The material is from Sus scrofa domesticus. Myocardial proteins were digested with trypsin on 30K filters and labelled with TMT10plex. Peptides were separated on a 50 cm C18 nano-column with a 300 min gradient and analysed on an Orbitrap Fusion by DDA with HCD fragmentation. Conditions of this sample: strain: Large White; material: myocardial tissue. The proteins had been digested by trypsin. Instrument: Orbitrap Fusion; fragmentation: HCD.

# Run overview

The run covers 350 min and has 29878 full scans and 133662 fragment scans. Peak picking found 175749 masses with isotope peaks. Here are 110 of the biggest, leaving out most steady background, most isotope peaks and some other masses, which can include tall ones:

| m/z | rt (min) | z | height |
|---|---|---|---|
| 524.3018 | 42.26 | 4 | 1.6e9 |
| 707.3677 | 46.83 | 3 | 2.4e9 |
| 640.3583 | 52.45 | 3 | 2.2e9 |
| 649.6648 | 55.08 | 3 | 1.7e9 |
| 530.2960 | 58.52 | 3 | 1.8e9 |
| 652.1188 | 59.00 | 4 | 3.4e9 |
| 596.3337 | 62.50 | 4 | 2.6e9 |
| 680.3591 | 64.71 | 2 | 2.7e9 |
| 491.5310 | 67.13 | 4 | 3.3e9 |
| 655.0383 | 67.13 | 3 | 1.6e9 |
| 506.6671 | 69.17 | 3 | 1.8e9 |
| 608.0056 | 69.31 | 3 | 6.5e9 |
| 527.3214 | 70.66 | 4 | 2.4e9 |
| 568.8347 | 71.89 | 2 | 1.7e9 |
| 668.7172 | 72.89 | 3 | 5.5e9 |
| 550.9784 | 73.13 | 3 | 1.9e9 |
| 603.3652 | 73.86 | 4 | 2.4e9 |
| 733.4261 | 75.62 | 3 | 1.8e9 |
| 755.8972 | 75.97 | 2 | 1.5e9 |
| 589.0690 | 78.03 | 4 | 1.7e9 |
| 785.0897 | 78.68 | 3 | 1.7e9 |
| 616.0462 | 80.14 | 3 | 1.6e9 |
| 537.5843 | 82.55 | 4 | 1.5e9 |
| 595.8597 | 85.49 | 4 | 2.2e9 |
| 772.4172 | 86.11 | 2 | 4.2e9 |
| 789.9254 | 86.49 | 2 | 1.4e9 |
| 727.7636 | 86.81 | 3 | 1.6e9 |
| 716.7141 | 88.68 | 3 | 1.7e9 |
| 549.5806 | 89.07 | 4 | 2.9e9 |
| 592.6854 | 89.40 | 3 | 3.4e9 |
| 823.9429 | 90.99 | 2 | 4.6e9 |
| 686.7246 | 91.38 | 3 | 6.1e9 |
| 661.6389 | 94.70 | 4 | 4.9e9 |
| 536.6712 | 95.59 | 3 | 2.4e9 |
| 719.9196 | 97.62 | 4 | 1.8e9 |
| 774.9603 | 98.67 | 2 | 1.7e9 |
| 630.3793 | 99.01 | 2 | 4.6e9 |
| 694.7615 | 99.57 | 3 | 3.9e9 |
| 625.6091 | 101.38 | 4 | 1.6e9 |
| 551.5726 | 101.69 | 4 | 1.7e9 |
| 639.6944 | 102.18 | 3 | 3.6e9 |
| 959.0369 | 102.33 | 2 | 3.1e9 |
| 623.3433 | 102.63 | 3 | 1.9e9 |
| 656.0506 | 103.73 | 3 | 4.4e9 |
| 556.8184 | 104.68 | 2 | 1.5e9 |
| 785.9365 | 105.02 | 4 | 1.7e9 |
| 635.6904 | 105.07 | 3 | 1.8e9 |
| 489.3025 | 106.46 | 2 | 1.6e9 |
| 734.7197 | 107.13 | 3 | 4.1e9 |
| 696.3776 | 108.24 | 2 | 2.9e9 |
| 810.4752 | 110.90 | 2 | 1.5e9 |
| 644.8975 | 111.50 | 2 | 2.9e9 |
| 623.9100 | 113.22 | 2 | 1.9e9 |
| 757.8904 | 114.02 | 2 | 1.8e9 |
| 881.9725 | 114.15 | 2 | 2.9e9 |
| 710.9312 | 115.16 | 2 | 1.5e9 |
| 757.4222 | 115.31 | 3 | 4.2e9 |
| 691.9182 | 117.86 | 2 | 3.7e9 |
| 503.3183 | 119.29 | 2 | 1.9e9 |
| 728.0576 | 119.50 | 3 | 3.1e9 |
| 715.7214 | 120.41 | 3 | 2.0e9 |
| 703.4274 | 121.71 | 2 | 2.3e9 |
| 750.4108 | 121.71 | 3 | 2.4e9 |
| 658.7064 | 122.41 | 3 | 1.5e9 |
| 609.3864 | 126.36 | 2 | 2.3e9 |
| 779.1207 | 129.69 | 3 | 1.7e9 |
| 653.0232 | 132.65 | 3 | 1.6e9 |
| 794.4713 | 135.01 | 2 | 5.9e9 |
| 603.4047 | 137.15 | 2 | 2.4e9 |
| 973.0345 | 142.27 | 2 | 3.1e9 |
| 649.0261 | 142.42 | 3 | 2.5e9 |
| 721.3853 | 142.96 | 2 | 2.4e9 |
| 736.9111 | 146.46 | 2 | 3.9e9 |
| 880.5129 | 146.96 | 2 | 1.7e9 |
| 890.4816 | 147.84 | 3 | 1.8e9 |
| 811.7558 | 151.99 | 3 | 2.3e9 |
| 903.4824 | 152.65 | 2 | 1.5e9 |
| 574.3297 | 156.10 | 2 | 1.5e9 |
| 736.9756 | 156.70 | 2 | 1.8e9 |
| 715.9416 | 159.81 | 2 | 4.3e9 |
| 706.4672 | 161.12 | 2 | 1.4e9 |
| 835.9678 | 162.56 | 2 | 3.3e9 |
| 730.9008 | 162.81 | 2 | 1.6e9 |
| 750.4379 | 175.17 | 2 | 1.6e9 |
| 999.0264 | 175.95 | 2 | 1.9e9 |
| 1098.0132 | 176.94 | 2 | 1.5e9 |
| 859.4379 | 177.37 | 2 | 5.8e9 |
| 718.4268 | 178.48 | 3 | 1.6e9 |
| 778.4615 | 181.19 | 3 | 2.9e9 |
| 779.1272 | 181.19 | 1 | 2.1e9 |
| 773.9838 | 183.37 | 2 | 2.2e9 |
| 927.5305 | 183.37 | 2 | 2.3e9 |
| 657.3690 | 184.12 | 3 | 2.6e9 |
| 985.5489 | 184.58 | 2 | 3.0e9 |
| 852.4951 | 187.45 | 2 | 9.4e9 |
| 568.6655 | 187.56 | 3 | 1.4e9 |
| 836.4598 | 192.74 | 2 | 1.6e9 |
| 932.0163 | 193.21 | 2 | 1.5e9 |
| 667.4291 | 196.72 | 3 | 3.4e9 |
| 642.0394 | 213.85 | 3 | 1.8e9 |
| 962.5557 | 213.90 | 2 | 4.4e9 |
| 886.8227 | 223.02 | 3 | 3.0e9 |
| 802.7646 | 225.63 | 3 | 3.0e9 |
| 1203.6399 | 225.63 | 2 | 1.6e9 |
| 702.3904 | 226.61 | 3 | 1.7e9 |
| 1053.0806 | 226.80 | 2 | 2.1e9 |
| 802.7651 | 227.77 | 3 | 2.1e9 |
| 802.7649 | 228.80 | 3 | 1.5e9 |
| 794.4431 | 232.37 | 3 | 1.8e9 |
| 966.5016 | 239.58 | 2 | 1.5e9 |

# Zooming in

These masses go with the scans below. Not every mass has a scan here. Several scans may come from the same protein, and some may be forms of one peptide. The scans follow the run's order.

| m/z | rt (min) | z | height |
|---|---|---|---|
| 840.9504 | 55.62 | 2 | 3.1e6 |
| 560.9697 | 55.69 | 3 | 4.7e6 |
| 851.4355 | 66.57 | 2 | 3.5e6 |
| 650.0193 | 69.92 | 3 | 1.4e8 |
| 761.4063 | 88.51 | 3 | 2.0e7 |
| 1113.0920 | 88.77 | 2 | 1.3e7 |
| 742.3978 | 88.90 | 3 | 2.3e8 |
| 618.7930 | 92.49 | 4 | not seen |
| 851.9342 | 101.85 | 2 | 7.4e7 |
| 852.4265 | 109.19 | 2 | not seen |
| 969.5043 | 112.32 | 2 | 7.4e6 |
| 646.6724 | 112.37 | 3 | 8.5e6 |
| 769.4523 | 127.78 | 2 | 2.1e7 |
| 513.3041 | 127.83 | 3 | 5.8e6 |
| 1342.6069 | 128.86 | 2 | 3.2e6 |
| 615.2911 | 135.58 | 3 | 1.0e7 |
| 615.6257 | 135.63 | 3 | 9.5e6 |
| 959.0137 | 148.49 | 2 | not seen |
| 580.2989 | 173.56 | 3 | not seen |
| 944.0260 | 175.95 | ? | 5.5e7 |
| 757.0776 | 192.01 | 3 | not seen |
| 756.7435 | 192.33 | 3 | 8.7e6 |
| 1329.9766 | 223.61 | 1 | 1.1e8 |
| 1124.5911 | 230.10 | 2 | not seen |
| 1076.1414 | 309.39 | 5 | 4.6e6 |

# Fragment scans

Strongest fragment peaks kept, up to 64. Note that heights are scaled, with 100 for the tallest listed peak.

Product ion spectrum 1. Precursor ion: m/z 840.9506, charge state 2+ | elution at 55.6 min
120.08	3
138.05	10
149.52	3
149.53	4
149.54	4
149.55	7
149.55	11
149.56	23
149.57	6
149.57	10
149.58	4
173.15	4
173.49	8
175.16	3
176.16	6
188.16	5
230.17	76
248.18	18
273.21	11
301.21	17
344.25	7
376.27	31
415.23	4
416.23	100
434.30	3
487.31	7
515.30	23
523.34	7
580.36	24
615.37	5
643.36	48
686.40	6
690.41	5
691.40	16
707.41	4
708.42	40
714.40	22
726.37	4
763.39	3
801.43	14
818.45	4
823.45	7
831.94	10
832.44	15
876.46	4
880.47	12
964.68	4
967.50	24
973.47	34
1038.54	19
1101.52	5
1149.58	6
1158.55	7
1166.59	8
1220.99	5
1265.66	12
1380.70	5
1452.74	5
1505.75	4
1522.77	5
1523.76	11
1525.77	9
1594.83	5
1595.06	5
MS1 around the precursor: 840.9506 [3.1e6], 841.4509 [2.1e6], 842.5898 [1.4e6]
Fragment assignments: 120.08 is Imm-F, 230.17 is tag ion, 273.21 is a1, 301.21 is b1, 376.27 is y1, 416.23 is b2, 487.31 is a3, 515.30 is b3, 523.34 is y2, 580.36 is y3, 615.37 is a4, 643.36 is b4, 686.40 is a5, 690.41 is y4-H2O, 691.40 is y4-NH3, 708.42 is y4, 714.40 is b5, 801.43 is b6, 823.45 is y5, 831.94 is precursor-H2O^2+, 832.44 is precursor-NH3^2+, 880.47 is y6, 967.50 is y7, 973.47 is b8, 1038.54 is y8, 1101.52 is b9, 1149.58 is y9-NH3, 1158.55 is b10, 1166.59 is y9, 1265.66 is y10, 1380.70 is y11
Suggested sequence: [TMT6plex]-ADVQASGDQGFK[TMT6plex]
Match probability: 0.99
Also possible: n/a
From: Inter-alpha-trypsin inhibitor heavy chain H1 (ITIH1, Q29052)

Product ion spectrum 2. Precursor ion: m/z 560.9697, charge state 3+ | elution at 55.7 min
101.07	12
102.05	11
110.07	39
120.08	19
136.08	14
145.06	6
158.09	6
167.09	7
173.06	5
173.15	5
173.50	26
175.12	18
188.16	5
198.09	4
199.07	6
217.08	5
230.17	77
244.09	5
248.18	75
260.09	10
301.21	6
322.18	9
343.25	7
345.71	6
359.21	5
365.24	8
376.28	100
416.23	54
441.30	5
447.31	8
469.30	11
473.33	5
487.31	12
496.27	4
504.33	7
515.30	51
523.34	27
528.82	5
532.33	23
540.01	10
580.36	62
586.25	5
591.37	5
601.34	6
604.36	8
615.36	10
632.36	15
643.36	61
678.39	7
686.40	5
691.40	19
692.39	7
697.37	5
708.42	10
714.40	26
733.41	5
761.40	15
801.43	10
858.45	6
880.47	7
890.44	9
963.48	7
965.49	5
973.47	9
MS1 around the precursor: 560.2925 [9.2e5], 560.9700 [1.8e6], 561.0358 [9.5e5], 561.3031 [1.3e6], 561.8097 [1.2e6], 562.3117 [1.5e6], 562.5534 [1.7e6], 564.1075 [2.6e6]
The same neutral mass as scan 1, in a different charge state and at about the same time. Recurring here: that scan's b5, b6, b8, y1, y2, y3, y4 and y6.
Fragment assignments: 101.07 is Imm-Q, 120.08 is Imm-F, 145.06 is internal-SG, 173.06 is internal-GD, 230.17 is tag ion, 244.09 is internal-DQ, 260.09 is internal-SGD, 301.21 is b1, 376.28 is y1, 416.23 is b2, 487.31 is a3, 515.30 is b3, 523.34 is y2, 580.36 is y3, 615.36 is a4, 643.36 is b4, 686.40 is a5, 691.40 is y4-NH3, 697.37 is b5-NH3, 708.42 is y4, 714.40 is b5, 801.43 is b6, 858.45 is b7, 880.47 is y6, 973.47 is b8
Suggested sequence: [TMT6plex]-ADVQASGDQGFK[TMT6plex]
Match probability: 0.99
Also possible: n/a
From: Inter-alpha-trypsin inhibitor heavy chain H1 (ITIH1, Q29052)

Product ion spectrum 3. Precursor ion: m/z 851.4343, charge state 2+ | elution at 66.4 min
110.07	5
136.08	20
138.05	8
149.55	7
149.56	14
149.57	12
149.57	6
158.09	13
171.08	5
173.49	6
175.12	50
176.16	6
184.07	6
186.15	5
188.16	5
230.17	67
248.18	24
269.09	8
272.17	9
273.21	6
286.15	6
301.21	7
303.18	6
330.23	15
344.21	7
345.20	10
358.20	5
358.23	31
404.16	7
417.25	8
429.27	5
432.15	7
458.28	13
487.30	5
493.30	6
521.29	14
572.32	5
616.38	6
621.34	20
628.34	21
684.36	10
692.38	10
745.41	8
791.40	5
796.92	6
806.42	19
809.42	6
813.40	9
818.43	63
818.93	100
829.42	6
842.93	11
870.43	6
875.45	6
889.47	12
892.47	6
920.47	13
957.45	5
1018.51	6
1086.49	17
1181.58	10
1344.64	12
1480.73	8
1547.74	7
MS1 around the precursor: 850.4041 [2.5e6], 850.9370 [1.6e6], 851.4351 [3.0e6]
Fragment assignments: 136.08 is Imm-Y, 158.09 is y1-NH3, 175.12 is y1, 230.17 is tag ion, 286.15 is y3-NH3, 303.18 is y3, 330.23 is a1, 358.23 is b1, 493.30 is a2, 521.29 is b2, 616.38 is y6, 684.36 is b3, 813.40 is b4, 842.93 is precursor-NH3^2+, 870.43 is b5, 889.47 is y9, 957.45 is b6, 1018.51 is y10, 1086.49 is b7, 1181.58 is y11, 1344.64 is y12
Suggested sequence: [TMT6plex]-QYYEGSEITVAGR
Match probability: 0.99
Also possible: n/a
From: Inter-alpha-trypsin inhibitor heavy chain H1 (ITIH1, Q29052)

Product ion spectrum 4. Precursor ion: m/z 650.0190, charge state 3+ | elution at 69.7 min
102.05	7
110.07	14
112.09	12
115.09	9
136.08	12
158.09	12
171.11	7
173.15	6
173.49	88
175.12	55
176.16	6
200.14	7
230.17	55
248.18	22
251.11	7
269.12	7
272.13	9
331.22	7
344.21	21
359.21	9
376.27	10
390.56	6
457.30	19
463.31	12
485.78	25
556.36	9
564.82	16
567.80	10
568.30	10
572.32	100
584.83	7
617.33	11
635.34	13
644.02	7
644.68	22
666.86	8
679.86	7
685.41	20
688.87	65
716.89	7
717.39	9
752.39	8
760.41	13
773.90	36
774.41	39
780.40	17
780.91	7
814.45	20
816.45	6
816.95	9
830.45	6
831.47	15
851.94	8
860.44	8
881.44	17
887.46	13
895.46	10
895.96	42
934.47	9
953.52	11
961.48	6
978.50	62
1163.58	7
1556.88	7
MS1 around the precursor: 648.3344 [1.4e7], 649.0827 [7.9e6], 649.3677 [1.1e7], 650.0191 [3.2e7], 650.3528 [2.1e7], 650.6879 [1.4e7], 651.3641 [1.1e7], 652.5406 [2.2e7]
Fragment assignments: 102.05 is Imm-E, 112.09 is Imm-R-NH3, 136.08 is Imm-Y, 158.09 is y1-NH3, 175.12 is y1, 230.17 is tag ion, 272.13 is y2-NH3, 344.21 is b1, 457.30 is b2, 485.78 is b6^2+, 567.80 is y9^2+, 568.30 is y9^2+ 13C, 572.32 is b3, 584.83 is b8^2+, 617.33 is y5, 644.02 is precursor-H2O^3+, 679.86 is y11-H2O^2+, 685.41 is b4, 688.87 is y11^2+, 716.89 is b10^2+, 717.39 is b10^2+ 13C, 773.90 is b11^2+, 774.41 is b11^2+ 13C, 780.40 is y6, 814.45 is b5, 830.45 is b12^2+, 881.44 is y7, 887.46 is b13^2+, 953.52 is b6-NH3, 978.50 is y8
Suggested sequence: [TMT6plex]-NLDIERPTYTNLNR
Match probability: 0.99
Also possible: n/a
From: Tubulin alpha-1B chain (TUBA1B, Q2XVP4) (or a close relative)

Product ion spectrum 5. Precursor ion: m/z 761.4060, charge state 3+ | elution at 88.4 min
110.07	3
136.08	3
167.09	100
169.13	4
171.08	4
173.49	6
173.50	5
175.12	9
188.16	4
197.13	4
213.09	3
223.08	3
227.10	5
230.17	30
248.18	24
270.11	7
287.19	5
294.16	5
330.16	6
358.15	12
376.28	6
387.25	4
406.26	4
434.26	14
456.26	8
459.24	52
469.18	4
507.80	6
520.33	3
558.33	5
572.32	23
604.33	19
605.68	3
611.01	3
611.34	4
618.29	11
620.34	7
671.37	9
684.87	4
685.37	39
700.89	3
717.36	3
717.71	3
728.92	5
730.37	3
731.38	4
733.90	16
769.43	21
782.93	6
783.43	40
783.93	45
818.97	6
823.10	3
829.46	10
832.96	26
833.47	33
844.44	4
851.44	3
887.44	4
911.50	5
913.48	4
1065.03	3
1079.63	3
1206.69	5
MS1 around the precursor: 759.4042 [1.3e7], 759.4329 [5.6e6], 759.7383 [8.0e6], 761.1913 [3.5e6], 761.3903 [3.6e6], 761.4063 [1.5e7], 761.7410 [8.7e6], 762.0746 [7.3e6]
Fragment assignments: 110.07 is Imm-H, 136.08 is Imm-Y, 230.17 is tag ion, 270.11 is internal-GDP, 287.19 is b1, 459.24 is b3, 507.80 is b6^2+, 572.32 is b7^2+, 618.29 is y4, 685.37 is b9^2+, 717.36 is y5, 733.90 is b10^2+, 783.43 is b11^2+, 783.93 is b11^2+ 13C, 832.96 is b12^2+, 833.47 is b12^2+ 13C, 911.50 is internal-PTK[TMT6plex]EPE, 913.48 is y7
Suggested sequence: [TMT6plex]-GGDPTK[TMT6plex]EPEPVVH[Carbamidomethyl]YEI
Match probability: 0.70
Also possible: n/a
From: NADH dehydrogenase [ubiquinone] 1 beta subcomplex subunit 8, mitochondrial (NDUFB8, F1RWL7), if the peptide is right

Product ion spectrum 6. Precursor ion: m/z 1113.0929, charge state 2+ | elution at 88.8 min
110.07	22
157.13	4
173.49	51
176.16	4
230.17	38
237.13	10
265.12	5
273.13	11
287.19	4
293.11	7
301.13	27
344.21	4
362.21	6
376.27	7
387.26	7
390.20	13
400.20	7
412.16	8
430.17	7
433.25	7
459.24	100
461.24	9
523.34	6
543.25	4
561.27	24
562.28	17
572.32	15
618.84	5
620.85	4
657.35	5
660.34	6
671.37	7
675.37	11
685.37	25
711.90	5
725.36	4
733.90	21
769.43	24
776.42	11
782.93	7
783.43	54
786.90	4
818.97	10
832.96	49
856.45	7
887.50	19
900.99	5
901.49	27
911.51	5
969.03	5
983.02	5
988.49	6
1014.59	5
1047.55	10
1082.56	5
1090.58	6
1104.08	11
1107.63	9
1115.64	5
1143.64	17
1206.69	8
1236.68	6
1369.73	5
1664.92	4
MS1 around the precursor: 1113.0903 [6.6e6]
Fragment assignments: 110.07 is Imm-H, 230.17 is tag ion, 237.13 is internal-VH, 265.12 is internal-YE-CO, 273.13 is internal-HY-CO, 287.19 is b1, 293.11 is internal-YE, 301.13 is internal-HY, 344.21 is b2, 400.20 is internal-VHY, 412.16 is internal-HYE-H2O, 430.17 is internal-HYE, 433.25 is internal-PVVH, 459.24 is b3, 543.25 is y4-H2O, 561.27 is y4, 620.85 is b8^2+, 660.34 is y5, 685.37 is b9^2+, 725.36 is internal-PVVHYE, 733.90 is b10^2+, 776.42 is y11-NH3^2+, 783.43 is b11^2+, 832.96 is b12^2+, 856.45 is y7, 901.49 is b13^2+, 911.51 is internal-PTK[TMT6plex]EPE, 983.02 is b14^2+, 1014.59 is b6, 1047.55 is b15^2+, 1082.56 is y9, 1104.08 is precursor-H2O^2+, 1115.64 is a7, 1143.64 is b7, 1369.73 is b9, 1664.92 is b12
Suggested sequence: [TMT6plex]-GGDPTK[TMT6plex]EPEPVVHYEI
Match probability: 0.99
Also possible: n/a
From: NADH dehydrogenase [ubiquinone] 1 beta subcomplex subunit 8, mitochondrial (NDUFB8, F1RWL7)

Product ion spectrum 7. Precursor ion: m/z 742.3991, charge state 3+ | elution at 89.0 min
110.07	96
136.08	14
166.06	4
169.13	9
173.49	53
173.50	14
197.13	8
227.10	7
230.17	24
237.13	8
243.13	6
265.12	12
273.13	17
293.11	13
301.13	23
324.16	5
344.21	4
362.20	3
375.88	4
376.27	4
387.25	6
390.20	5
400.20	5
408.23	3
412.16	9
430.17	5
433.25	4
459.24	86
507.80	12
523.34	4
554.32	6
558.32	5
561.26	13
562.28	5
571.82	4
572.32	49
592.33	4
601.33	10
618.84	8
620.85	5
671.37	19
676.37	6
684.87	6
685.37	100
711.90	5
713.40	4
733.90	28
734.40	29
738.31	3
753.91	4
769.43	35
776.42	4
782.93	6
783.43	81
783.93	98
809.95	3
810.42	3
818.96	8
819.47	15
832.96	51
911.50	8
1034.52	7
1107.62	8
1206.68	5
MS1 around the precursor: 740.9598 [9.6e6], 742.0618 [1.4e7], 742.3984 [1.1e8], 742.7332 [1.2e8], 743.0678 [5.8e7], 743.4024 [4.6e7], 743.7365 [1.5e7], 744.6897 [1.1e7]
The same neutral mass as scan 6, at another charge and at about the same time. The peaks in common include scan 6's b2, b3, b8^2+, b9^2+, b10^2+, b11^2+, b12^2+ and y4.
Fragment assignments: 110.07 is Imm-H, 136.08 is Imm-Y, 169.13 is internal-PV-CO, 197.13 is internal-PV, 227.10 is internal-EP, 230.17 is tag ion, 237.13 is internal-VH, 243.13 is y2-H2O, 265.12 is internal-YE-CO, 273.13 is internal-HY-CO, 293.11 is internal-YE, 301.13 is internal-HY, 324.16 is internal-PEP, 344.21 is b2, 400.20 is internal-VHY, 412.16 is internal-HYE-H2O, 430.17 is internal-HYE, 433.25 is internal-PVVH, 459.24 is b3, 507.80 is b6^2+, 561.26 is y4, 572.32 is b7^2+, 620.85 is b8^2+, 676.37 is b9-H2O^2+, 685.37 is b9^2+, 713.40 is internal-K[TMT6plex]EPE, 733.90 is b10^2+, 734.40 is b10^2+ 13C, 776.42 is y11-NH3^2+, 783.43 is b11^2+, 783.93 is b11^2+ 13C, 832.96 is b12^2+, 911.50 is internal-PTK[TMT6plex]EPE
Suggested sequence: [TMT6plex]-GGDPTK[TMT6plex]EPEPVVHYEI
Match probability: 0.99
Also possible: n/a
From: NADH dehydrogenase [ubiquinone] 1 beta subcomplex subunit 8, mitochondrial (NDUFB8, F1RWL7)

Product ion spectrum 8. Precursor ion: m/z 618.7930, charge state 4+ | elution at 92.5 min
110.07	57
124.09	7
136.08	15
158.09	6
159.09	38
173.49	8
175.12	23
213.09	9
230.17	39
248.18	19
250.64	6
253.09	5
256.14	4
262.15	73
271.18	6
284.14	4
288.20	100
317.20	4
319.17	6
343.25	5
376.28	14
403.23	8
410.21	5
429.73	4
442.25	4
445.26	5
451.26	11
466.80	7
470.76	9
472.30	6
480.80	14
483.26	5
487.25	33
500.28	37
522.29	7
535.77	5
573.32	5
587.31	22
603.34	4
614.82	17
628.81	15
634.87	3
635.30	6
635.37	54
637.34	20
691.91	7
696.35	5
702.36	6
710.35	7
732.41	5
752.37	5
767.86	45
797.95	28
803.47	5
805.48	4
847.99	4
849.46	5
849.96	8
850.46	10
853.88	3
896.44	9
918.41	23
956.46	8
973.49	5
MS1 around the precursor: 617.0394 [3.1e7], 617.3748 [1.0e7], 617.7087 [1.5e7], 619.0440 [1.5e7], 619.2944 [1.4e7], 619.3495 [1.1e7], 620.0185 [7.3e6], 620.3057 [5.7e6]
Fragment assignments: 110.07 is Imm-H, 136.08 is Imm-Y, 158.09 is y1-NH3, 159.09 is Imm-W, 175.12 is y1, 213.09 is internal-DP, 230.17 is tag ion, 250.64 is y4^2+, 253.09 is internal-DH, 256.14 is internal-PW-CO, 271.18 is y2-NH3, 284.14 is internal-PW, 288.20 is y2, 317.20 is b1, 319.17 is y5^2+, 403.23 is y3, 429.73 is b5^2+, 445.26 is b2, 483.26 is y4-NH3, 487.25 is b6^2+, 500.28 is y4, 535.77 is b7^2+, 573.32 is b3, 628.81 is b8^2+, 637.34 is y5, 702.36 is b4, 710.35 is b9^2+, 752.37 is y6, 767.86 is b10^2+, 918.41 is b12^2+, 956.46 is b6-NH3, 973.49 is b6
Suggested sequence: [TMT6plex]-SQQERDPWYDWDHPDLR
Match probability: 0.99
Also possible: n/a
From: NADH dehydrogenase [ubiquinone] 1 beta subcomplex subunit 8, mitochondrial (NDUFB8, F1RWL7)

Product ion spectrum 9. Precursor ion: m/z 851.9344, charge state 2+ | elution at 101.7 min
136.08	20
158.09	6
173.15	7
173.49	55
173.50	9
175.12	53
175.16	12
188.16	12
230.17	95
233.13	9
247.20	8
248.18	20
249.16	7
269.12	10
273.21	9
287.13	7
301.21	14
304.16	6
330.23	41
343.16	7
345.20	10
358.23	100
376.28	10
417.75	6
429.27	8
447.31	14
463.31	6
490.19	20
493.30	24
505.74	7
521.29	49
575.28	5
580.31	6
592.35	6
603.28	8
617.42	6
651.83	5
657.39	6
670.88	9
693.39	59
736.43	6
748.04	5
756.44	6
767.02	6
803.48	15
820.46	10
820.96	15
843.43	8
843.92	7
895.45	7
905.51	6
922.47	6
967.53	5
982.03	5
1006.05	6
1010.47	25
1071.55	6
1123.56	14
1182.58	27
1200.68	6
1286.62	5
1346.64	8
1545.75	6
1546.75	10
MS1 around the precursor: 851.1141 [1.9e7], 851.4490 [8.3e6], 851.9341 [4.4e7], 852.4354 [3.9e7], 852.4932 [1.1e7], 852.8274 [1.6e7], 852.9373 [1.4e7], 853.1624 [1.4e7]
Fragment assignments: 136.08 is Imm-Y, 158.09 is y1-NH3, 175.12 is y1, 230.17 is tag ion, 287.13 is y2-NH3, 304.16 is y2, 330.23 is a1, 343.16 is internal-NDL, 358.23 is b1, 490.19 is internal-PYND, 493.30 is a2, 521.29 is b2, 580.31 is y4, 603.28 is internal-PYNDL, 693.39 is y5, 895.45 is b5, 922.47 is y7, 1010.47 is b6, 1123.56 is b7, 1182.58 is y9, 1286.62 is b8
Suggested sequence: [TMT6plex]-QYPYNDLYLER
Match probability: 0.99
Also possible: n/a
From: NADH dehydrogenase [ubiquinone] 1 beta subcomplex subunit 8, mitochondrial (NDUFB8, F1RWL7)

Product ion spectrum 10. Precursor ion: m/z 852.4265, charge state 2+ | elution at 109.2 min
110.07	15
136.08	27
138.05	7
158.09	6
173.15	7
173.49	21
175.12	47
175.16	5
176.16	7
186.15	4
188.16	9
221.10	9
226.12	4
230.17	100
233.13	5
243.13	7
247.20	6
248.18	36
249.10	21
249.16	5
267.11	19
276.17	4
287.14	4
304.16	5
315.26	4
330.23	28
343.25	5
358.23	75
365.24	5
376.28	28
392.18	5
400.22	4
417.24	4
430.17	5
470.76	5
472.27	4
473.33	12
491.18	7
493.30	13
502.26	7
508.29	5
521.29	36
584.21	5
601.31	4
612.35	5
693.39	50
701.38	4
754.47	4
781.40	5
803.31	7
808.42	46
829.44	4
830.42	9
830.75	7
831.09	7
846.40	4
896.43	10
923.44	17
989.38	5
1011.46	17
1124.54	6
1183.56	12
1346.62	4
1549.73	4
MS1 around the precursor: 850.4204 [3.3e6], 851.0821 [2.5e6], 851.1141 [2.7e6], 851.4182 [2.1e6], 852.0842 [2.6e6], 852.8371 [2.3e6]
Compared with scan 9, this peptide measures about 0.98 Da heavier. The peaks in common include that scan's b1, b2, y1, y2 and y5. Shifted by that mass: that scan's b5 to 896.43, b6 to 1011.46, b7 to 1124.54, y7 to 923.44, y9 to 1183.56.
Fragment assignments: 136.08 is Imm-Y, 158.09 is y1-NH3, 175.12 is y1, 230.17 is tag ion, 243.13 is internal-LE, 287.14 is y2-NH3, 304.16 is y2, 330.23 is a1, 358.23 is b1, 392.18 is internal-DLY, 400.22 is y3-NH3, 417.24 is y3, 491.18 is internal-PYN[Deamidated]D, 493.30 is a2, 521.29 is b2, 601.31 is b3-NH3, 693.39 is y5, 781.40 is b4, 808.42 is y6, 896.43 is b5, 923.44 is y7, 1011.46 is b6, 1124.54 is b7, 1183.56 is y9, 1346.62 is y10
Suggested sequence: [TMT6plex]-QYPYN[Deamidated]DLYLER
Match probability: 0.99
Also possible: n/a
From: NADH dehydrogenase [ubiquinone] 1 beta subcomplex subunit 8, mitochondrial (NDUFB8, F1RWL7)

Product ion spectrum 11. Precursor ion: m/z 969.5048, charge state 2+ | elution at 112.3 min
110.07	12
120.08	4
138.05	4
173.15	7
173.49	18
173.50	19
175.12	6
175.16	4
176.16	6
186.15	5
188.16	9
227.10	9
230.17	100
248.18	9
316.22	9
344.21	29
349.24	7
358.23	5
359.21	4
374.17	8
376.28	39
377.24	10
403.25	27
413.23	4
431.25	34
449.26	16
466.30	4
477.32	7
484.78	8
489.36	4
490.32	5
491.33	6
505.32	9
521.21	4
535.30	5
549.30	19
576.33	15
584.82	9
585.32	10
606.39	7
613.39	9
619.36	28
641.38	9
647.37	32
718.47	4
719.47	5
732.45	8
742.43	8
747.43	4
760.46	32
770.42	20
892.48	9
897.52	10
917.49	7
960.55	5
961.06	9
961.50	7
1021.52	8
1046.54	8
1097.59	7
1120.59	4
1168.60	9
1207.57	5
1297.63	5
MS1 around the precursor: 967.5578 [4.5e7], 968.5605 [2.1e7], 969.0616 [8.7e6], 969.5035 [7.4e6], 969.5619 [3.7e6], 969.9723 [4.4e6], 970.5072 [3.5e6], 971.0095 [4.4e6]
Fragment assignments: 120.08 is Imm-F, 230.17 is tag ion, 316.22 is a1, 344.21 is b1, 376.28 is y1, 403.25 is a2, 413.23 is b2-H2O, 431.25 is b2, 505.32 is y2, 613.39 is a4, 619.36 is y3, 641.38 is b4, 732.45 is y4, 742.43 is a5, 770.42 is b5, 892.48 is y5, 917.49 is b6, 1021.52 is y6, 1046.54 is b7, 1297.63 is y8
Suggested sequence: [TMT6plex]-NSPIEFEC[Carbamidomethyl]INEK[TMT6plex]
Match probability: 0.99
Also possible: n/a
From: Copine-3 (WWP1, A0A8D1GC38)

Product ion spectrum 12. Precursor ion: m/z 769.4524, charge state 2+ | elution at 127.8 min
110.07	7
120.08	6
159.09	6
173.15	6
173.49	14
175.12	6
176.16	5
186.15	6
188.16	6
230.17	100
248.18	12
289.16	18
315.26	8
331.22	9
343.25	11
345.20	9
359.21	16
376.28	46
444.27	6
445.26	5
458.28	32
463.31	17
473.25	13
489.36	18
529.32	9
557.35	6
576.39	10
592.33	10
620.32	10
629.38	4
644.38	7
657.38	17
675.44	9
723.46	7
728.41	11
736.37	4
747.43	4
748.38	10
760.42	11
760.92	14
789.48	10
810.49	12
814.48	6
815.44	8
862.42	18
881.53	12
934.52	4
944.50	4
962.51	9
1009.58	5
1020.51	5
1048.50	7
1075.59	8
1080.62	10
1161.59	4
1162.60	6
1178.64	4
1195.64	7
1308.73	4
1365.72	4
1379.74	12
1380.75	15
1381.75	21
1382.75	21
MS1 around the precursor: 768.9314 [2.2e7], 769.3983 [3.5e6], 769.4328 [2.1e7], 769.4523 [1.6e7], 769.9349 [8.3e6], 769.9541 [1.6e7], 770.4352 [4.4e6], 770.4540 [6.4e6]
Fragment assignments: 120.08 is Imm-F, 230.17 is tag ion, 315.26 is a1, 343.25 is b1, 376.28 is y1, 458.28 is b2, 463.31 is y2, 529.32 is b3, 576.39 is y3, 629.38 is a4, 657.38 is b4, 723.46 is y4, 728.41 is b5, 810.49 is y5, 815.44 is b6, 881.53 is y6, 934.52 is a7, 944.50 is b7-H2O, 962.51 is b7, 1009.58 is y7, 1075.59 is b8, 1080.62 is y8, 1195.64 is y9
Suggested sequence: [TMT6plex]-LDAQASFLSK[TMT6plex]
Match probability: 0.99
Also possible: n/a
From: Inter-alpha-trypsin inhibitor heavy chain H1 (ITIH1, Q29052)

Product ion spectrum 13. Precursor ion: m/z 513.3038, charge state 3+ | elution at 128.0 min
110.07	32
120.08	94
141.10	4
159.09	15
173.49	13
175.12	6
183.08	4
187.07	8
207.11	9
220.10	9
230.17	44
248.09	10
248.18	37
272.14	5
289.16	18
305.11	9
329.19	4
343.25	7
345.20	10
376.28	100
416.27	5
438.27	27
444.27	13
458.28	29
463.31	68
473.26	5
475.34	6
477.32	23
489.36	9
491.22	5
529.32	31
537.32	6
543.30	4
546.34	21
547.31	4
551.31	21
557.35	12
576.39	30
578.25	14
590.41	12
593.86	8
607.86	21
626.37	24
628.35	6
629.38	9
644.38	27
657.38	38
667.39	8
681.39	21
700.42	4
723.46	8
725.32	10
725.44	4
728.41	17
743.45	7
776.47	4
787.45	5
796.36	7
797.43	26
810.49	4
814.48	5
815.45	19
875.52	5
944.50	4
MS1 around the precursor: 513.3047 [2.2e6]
The same neutral mass as scan 12, at another charge and at about the same time. Recurring here: that scan's b4, b5, b6, y1, y2, y3, y4 and y5.
Fragment assignments: 120.08 is Imm-F, 187.07 is internal-DA, 230.17 is tag ion, 343.25 is b1, 376.28 is y1, 458.28 is b2, 463.31 is y2, 529.32 is b3, 576.39 is y3, 629.38 is a4, 657.38 is b4, 700.42 is a5, 723.46 is y4, 728.41 is b5, 787.45 is a6, 797.43 is b6-H2O, 810.49 is y5, 815.45 is b6, 944.50 is b7-H2O
Suggested sequence: [TMT6plex]-LDAQASFLSK[TMT6plex]
Match probability: 0.99
Also possible: n/a
From: Inter-alpha-trypsin inhibitor heavy chain H1 (ITIH1, Q29052)

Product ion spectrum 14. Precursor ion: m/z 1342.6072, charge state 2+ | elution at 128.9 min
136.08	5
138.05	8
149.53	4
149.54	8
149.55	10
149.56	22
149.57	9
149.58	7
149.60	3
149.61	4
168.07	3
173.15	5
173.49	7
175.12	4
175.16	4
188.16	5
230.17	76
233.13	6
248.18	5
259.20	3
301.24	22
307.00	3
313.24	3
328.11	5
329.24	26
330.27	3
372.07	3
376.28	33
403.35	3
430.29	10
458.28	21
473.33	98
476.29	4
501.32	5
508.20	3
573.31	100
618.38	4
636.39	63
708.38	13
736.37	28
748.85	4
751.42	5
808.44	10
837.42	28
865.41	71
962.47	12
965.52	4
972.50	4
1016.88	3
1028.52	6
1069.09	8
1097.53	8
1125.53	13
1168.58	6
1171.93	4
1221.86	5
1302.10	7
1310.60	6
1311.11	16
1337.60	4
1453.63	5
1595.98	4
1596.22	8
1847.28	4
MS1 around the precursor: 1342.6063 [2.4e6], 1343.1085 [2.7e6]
Fragment assignments: 136.08 is Imm-Y, 230.17 is tag ion, 301.24 is a1, 328.11 is internal-PDD, 329.24 is b1, 376.28 is y1, 430.29 is a2, 458.28 is b2, 473.33 is y2, 573.31 is b3, 618.38 is y3-H2O, 636.39 is y3, 708.38 is a4, 736.37 is b4, 751.42 is y4, 808.44 is y5, 837.42 is a5, 865.41 is b5, 962.47 is b6, 1028.52 is y7, 1097.53 is a7, 1125.53 is b7, 1168.58 is y9-CH4SO, 1310.60 is precursor-CH4SO^2+, 1311.11 is precursor-CH4SO^2+ 13C, 1337.60 is b9
Suggested sequence: [TMT6plex]-VEDYEPYPDDGM[Oxidation]GYGDYPK[TMT6plex]
Match probability: 0.99
Also possible: n/a
From: NADH dehydrogenase [ubiquinone] 1 beta subcomplex subunit 8, mitochondrial (NDUFB8, F1RWL7)

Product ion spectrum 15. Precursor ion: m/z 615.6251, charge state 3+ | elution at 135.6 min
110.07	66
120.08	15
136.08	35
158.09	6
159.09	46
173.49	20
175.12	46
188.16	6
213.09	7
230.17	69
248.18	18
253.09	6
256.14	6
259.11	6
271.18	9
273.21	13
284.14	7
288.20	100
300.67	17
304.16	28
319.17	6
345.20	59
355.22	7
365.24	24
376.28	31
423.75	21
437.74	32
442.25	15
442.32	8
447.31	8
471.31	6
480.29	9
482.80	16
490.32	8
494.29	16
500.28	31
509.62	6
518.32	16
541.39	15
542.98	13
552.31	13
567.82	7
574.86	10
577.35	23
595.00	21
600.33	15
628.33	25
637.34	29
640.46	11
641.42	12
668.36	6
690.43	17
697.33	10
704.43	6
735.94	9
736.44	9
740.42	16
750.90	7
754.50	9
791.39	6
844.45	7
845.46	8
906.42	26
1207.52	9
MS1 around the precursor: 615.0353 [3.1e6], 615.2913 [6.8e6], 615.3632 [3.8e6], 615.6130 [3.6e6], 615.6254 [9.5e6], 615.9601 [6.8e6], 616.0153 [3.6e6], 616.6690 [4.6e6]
Fragment assignments: 110.07 is Imm-H, 136.08 is Imm-Y, 158.09 is y1-NH3, 159.09 is Imm-W, 175.12 is y1, 213.09 is internal-PD, 230.17 is tag ion, 253.09 is internal-DH, 256.14 is internal-PW-CO, 271.18 is y2-NH3, 284.14 is internal-PW, 288.20 is y2, 319.17 is y5^2+, 345.20 is b1, 442.25 is b2, 500.28 is y4, 600.33 is a3, 628.33 is b3, 637.34 is y5, 791.39 is b4, 906.42 is b5, 1207.52 is b7
Suggested sequence: [TMT6plex]-DPWYDWDHPDLR with an M+1 precursor
Match probability: 0.99
Also possible: n/a
From: NADH dehydrogenase [ubiquinone] 1 beta subcomplex subunit 8, mitochondrial (NDUFB8, F1RWL7)

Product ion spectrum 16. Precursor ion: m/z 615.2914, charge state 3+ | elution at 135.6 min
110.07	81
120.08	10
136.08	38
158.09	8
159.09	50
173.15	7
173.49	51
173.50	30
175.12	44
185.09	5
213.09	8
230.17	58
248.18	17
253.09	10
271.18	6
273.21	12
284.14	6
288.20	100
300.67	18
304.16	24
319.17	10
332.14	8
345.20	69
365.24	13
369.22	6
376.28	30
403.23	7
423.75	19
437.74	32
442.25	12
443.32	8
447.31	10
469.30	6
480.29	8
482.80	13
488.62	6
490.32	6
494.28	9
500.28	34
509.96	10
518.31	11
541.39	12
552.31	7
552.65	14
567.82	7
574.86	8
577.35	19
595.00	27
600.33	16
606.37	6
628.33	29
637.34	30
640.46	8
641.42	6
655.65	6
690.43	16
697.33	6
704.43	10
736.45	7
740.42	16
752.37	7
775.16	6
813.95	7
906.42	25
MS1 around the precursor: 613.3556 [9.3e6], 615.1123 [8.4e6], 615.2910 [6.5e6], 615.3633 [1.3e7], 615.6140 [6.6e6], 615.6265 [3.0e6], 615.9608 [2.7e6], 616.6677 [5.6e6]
Against scan 8, the neutral mass is about 628.29 Da lighter. Recurring here: scan 8's y1, y2, y3, y4, y5, y5^2+ and y6. Moved by the same mass: scan 8's b6 to 345.20 (b1 here).
Fragment assignments: 110.07 is Imm-H, 136.08 is Imm-Y, 158.09 is y1-NH3, 159.09 is Imm-W, 175.12 is y1, 185.09 is internal-PD-CO, 213.09 is internal-PD, 230.17 is tag ion, 253.09 is internal-DH, 271.18 is y2-NH3, 284.14 is internal-PW, 288.20 is y2, 319.17 is y5^2+, 345.20 is b1, 403.23 is y3, 442.25 is b2, 500.28 is y4, 600.33 is a3, 628.33 is b3, 637.34 is y5, 752.37 is y6, 906.42 is b5
Suggested sequence: [TMT6plex]-DPWYDWDHPDLR
Match probability: 0.99
Also possible: n/a
From: NADH dehydrogenase [ubiquinone] 1 beta subcomplex subunit 8, mitochondrial (NDUFB8, F1RWL7)

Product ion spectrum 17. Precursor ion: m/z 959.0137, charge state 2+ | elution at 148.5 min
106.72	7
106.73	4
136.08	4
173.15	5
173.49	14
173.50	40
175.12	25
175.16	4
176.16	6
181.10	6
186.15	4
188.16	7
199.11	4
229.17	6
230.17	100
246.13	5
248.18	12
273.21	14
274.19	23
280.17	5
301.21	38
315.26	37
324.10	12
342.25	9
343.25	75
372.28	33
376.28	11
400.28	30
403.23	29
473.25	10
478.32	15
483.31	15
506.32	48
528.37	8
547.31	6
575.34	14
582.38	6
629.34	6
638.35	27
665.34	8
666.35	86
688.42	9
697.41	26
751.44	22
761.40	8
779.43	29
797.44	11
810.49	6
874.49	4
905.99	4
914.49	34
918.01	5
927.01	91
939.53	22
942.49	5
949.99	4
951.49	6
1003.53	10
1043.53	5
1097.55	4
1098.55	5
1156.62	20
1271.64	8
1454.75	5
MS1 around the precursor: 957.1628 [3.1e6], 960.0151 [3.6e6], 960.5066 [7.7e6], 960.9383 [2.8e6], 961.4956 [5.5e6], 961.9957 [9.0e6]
Fragment assignments: 175.12 is y1, 230.17 is tag ion, 273.21 is a1, 274.19 is y2, 301.21 is b1, 372.28 is a2, 400.28 is b2, 403.23 is y3, 483.31 is b3-CH4SO, 547.31 is b3, 582.38 is b4-CH4SO, 697.41 is b5-CH4SO, 761.40 is b5, 810.49 is b6-CH4SO, 874.49 is b6, 914.49 is y8, 927.01 is precursor-CH4SO^2+, 939.53 is b7-CH4SO, 1003.53 is b7, 1043.53 is y9, 1156.62 is y10, 1271.64 is y11
Suggested sequence: [TMT6plex]-AVM[Oxidation]VDLEPTVVDEVR
Match probability: 0.99
Also possible: n/a
From: a variant or close relative of Tubulin alpha-1B chain (TUBA1B, Q2XVP4)

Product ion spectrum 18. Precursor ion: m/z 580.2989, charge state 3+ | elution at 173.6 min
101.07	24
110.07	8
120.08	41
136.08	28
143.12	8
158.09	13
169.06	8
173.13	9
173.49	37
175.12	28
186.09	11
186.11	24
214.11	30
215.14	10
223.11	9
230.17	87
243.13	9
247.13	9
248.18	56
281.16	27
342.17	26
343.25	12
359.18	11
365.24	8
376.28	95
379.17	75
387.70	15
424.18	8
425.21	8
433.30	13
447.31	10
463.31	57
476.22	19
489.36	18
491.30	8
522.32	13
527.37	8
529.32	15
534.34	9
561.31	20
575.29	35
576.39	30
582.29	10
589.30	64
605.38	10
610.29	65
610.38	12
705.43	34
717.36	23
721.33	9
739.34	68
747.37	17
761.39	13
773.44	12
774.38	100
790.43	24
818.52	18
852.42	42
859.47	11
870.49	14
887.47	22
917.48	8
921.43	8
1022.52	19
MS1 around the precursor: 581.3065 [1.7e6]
Fragment assignments: 101.07 is Imm-Q, 120.08 is Imm-F, 158.09 is y1-NH3, 175.12 is y1, 230.17 is tag ion, 243.13 is y4-H2O^2+, 561.31 is a3, 589.30 is b3, 717.36 is b4, 774.38 is b5, 852.42 is y7, 859.47 is a6, 887.47 is b6, 1022.52 is y9
Suggested sequence: [TMT6plex]-AC[Carbamidomethyl]QQGITFTRDGR
Match probability: 0.90
Also possible: n/a
From: WD repeat containing, antisense to TP73 (WRAP73, A0A4X1W328)

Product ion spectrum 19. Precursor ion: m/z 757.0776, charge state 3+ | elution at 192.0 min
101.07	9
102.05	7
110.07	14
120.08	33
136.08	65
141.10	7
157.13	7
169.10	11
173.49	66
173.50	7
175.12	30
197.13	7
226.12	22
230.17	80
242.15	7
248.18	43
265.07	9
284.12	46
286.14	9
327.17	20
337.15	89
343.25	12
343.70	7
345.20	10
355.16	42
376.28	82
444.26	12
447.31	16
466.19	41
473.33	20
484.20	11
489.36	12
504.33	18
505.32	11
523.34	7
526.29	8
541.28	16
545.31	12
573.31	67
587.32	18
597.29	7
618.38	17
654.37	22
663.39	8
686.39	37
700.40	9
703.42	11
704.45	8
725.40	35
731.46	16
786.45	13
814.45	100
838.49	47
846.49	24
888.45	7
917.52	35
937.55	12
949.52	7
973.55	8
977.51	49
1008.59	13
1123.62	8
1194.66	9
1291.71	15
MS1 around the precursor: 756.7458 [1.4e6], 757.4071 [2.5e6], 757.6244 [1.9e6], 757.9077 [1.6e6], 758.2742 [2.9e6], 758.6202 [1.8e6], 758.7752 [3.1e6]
Fragment assignments: 101.07 is Imm-Q, 102.05 is Imm-E, 110.07 is Imm-H, 136.08 is Imm-Y, 175.12 is y1, 230.17 is tag ion, 284.12 is internal-PAD, 286.14 is internal-DAV, 345.20 is b1, 355.16 is internal-PADA, 444.26 is b2, 541.28 is y4, 545.31 is a3, 573.31 is b3, 654.37 is y5, 686.39 is b4, 725.40 is y6, 786.45 is a5, 814.45 is b5, 838.49 is y7, 937.55 is y8, 949.52 is a6, 977.51 is b6, 1008.59 is y9, 1123.62 is y10, 1194.66 is y11, 1291.71 is y12
Suggested sequence: [TMT6plex]-DVELQYPADAVLALTQHR with an M+1 precursor
Match probability: 0.99
Also possible: n/a
From: Inter-alpha-trypsin inhibitor heavy chain H1 (ITIH1, Q29052)

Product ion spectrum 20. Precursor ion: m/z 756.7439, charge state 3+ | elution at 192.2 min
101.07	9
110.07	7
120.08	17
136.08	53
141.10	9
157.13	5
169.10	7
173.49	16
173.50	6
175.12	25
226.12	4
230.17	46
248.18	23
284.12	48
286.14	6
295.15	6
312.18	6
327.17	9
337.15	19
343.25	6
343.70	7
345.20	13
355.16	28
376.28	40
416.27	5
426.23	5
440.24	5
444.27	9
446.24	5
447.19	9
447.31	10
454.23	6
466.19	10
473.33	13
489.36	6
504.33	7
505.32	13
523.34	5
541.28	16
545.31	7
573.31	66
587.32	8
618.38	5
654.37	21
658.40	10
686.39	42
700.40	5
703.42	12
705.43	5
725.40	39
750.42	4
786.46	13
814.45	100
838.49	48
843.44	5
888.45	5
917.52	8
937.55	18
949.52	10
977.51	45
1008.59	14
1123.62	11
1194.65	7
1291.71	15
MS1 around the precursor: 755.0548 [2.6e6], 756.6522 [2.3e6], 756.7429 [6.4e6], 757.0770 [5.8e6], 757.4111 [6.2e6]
Fragment assignments: 101.07 is Imm-Q, 110.07 is Imm-H, 136.08 is Imm-Y, 141.10 is internal-PA-CO, 169.10 is internal-PA, 175.12 is y1, 230.17 is tag ion, 284.12 is internal-PAD, 286.14 is internal-DAV, 295.15 is y2-NH3, 312.18 is y2, 345.20 is b1, 355.16 is internal-PADA, 416.27 is a2, 440.24 is y3, 444.27 is b2, 447.19 is internal-YPAD, 454.23 is internal-PADAV, 541.28 is y4, 545.31 is a3, 573.31 is b3, 654.37 is y5, 658.40 is a4, 686.39 is b4, 725.40 is y6, 786.46 is a5, 814.45 is b5, 838.49 is y7, 937.55 is y8, 949.52 is a6, 977.51 is b6, 1008.59 is y9, 1123.62 is y10, 1194.65 is y11, 1291.71 is y12
Suggested sequence: [TMT6plex]-DVELQYPADAVLALTQHR
Match probability: 0.99
Also possible: n/a
From: Inter-alpha-trypsin inhibitor heavy chain H1 (ITIH1, Q29052)

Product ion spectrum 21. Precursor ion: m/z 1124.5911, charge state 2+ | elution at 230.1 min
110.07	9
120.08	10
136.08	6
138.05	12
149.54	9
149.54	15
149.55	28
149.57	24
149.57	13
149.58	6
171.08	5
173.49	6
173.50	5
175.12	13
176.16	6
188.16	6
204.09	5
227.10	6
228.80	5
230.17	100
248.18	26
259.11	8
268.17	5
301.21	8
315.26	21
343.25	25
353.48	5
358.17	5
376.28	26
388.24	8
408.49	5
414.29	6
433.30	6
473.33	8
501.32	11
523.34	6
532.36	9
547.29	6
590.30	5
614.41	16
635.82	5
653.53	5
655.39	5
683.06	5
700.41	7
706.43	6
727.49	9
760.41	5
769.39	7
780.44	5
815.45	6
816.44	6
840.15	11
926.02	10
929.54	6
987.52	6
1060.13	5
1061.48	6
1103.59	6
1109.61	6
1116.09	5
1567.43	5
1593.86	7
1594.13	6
Fragment assignments: 175.12 is y1, 230.17 is tag ion, 301.21 is b1, 388.24 is b2, 473.33 is a3, 501.32 is b3, 547.29 is y5, 614.41 is b4, 727.49 is b5
Suggested sequence: [TMT6plex]-ASILIMLTDGEPTEGVTDR with an M+1 precursor
Match probability: 0.90
Also possible: n/a
From: Inter-alpha-trypsin inhibitor heavy chain H1 (ITIH1, Q29052)

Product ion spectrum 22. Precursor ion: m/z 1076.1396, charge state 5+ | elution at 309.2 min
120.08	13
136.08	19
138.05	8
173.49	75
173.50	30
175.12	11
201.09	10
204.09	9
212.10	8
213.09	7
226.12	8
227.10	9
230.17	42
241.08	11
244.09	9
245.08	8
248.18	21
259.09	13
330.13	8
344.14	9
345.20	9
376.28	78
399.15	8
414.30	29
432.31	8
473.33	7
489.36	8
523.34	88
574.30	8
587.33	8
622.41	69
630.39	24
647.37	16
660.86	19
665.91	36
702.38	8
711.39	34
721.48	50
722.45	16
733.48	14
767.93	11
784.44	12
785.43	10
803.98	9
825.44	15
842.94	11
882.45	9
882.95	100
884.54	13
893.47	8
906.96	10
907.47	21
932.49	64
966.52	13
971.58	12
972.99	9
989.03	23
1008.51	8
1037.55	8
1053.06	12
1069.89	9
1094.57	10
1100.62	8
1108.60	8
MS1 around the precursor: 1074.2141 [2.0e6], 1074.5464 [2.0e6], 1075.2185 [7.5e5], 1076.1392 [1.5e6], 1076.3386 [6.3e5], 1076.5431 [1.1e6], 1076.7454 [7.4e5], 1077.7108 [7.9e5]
Fragment assignments: none made
Suggested sequence: unidentified

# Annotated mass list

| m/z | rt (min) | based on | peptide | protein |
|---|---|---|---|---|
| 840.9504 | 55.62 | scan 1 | [TMT6plex]-ADVQASGDQGFK[TMT6plex] | ITIH1 |
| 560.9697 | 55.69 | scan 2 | [TMT6plex]-ADVQASGDQGFK[TMT6plex] | ITIH1 |
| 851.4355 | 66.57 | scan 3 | [TMT6plex]-QYYEGSEITVAGR | ITIH1 |
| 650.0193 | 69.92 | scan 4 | [TMT6plex]-NLDIERPTYTNLNR | TUBA1B (or a close relative) |
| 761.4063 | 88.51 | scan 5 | [TMT6plex]-GGDPTK[TMT6plex]EPEPVVH[Carbamidomethyl]YEI (uncertain) | NDUFB8, if the peptide is right |
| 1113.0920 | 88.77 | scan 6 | [TMT6plex]-GGDPTK[TMT6plex]EPEPVVHYEI | NDUFB8 |
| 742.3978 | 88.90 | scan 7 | [TMT6plex]-GGDPTK[TMT6plex]EPEPVVHYEI | NDUFB8 |
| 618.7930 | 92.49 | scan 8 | [TMT6plex]-SQQERDPWYDWDHPDLR | NDUFB8 |
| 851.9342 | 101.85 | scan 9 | [TMT6plex]-QYPYNDLYLER | NDUFB8 |
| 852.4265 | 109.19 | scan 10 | [TMT6plex]-QYPYN[Deamidated]DLYLER | NDUFB8 |
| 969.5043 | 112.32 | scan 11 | [TMT6plex]-NSPIEFEC[Carbamidomethyl]INEK[TMT6plex] | WWP1 |
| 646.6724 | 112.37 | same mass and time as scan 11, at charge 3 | [TMT6plex]-NSPIEFEC[Carbamidomethyl]INEK[TMT6plex] | WWP1 |
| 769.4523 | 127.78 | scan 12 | [TMT6plex]-LDAQASFLSK[TMT6plex] | ITIH1 |
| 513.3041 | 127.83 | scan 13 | [TMT6plex]-LDAQASFLSK[TMT6plex] | ITIH1 |
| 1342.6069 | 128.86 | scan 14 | [TMT6plex]-VEDYEPYPDDGM[Oxidation]GYGDYPK[TMT6plex] | NDUFB8 |
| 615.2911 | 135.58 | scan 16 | [TMT6plex]-DPWYDWDHPDLR | NDUFB8 |
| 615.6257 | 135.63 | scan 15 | [TMT6plex]-DPWYDWDHPDLR with an M+1 precursor | NDUFB8 |
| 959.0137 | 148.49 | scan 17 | [TMT6plex]-AVM[Oxidation]VDLEPTVVDEVR | a variant or close relative of TUBA1B |
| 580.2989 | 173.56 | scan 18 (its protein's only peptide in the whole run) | [TMT6plex]-AC[Carbamidomethyl]QQGITFTRDGR | WRAP73 (rests on one peptide) |
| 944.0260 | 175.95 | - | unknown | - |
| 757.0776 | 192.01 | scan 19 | [TMT6plex]-DVELQYPADAVLALTQHR with an M+1 precursor | ITIH1 |
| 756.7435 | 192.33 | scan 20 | [TMT6plex]-DVELQYPADAVLALTQHR | ITIH1 |
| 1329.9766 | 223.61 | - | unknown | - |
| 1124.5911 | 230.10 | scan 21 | [TMT6plex]-ASILIMLTDGEPTEGVTDR with an M+1 precursor | ITIH1 |
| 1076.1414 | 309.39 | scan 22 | unknown | - |

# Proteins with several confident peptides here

- Scans 1, 2, 3, 12, 13, 19, 20 and 21: 5 peptides of Inter-alpha-trypsin inhibitor heavy chain H1 (ITIH1, Q29052). These scans cover residues 197-206, 387-405, 474-491, 494-506 and 517-528 of its 902 residues.
- Scans 4 and 17: 2 peptides of Tubulin alpha-1B chain (TUBA1B, Q2XVP4) or of its close relatives.
- Scans 6, 7, 8, 9, 10, 14, 15 and 16: 5 peptides of NADH dehydrogenase [ubiquinone] 1 beta subcomplex subunit 8, mitochondrial (NDUFB8, F1RWL7). These scans cover residues 59-77, 82-98 and 160-186 of its 186 residues. Scan 5 may belong here too.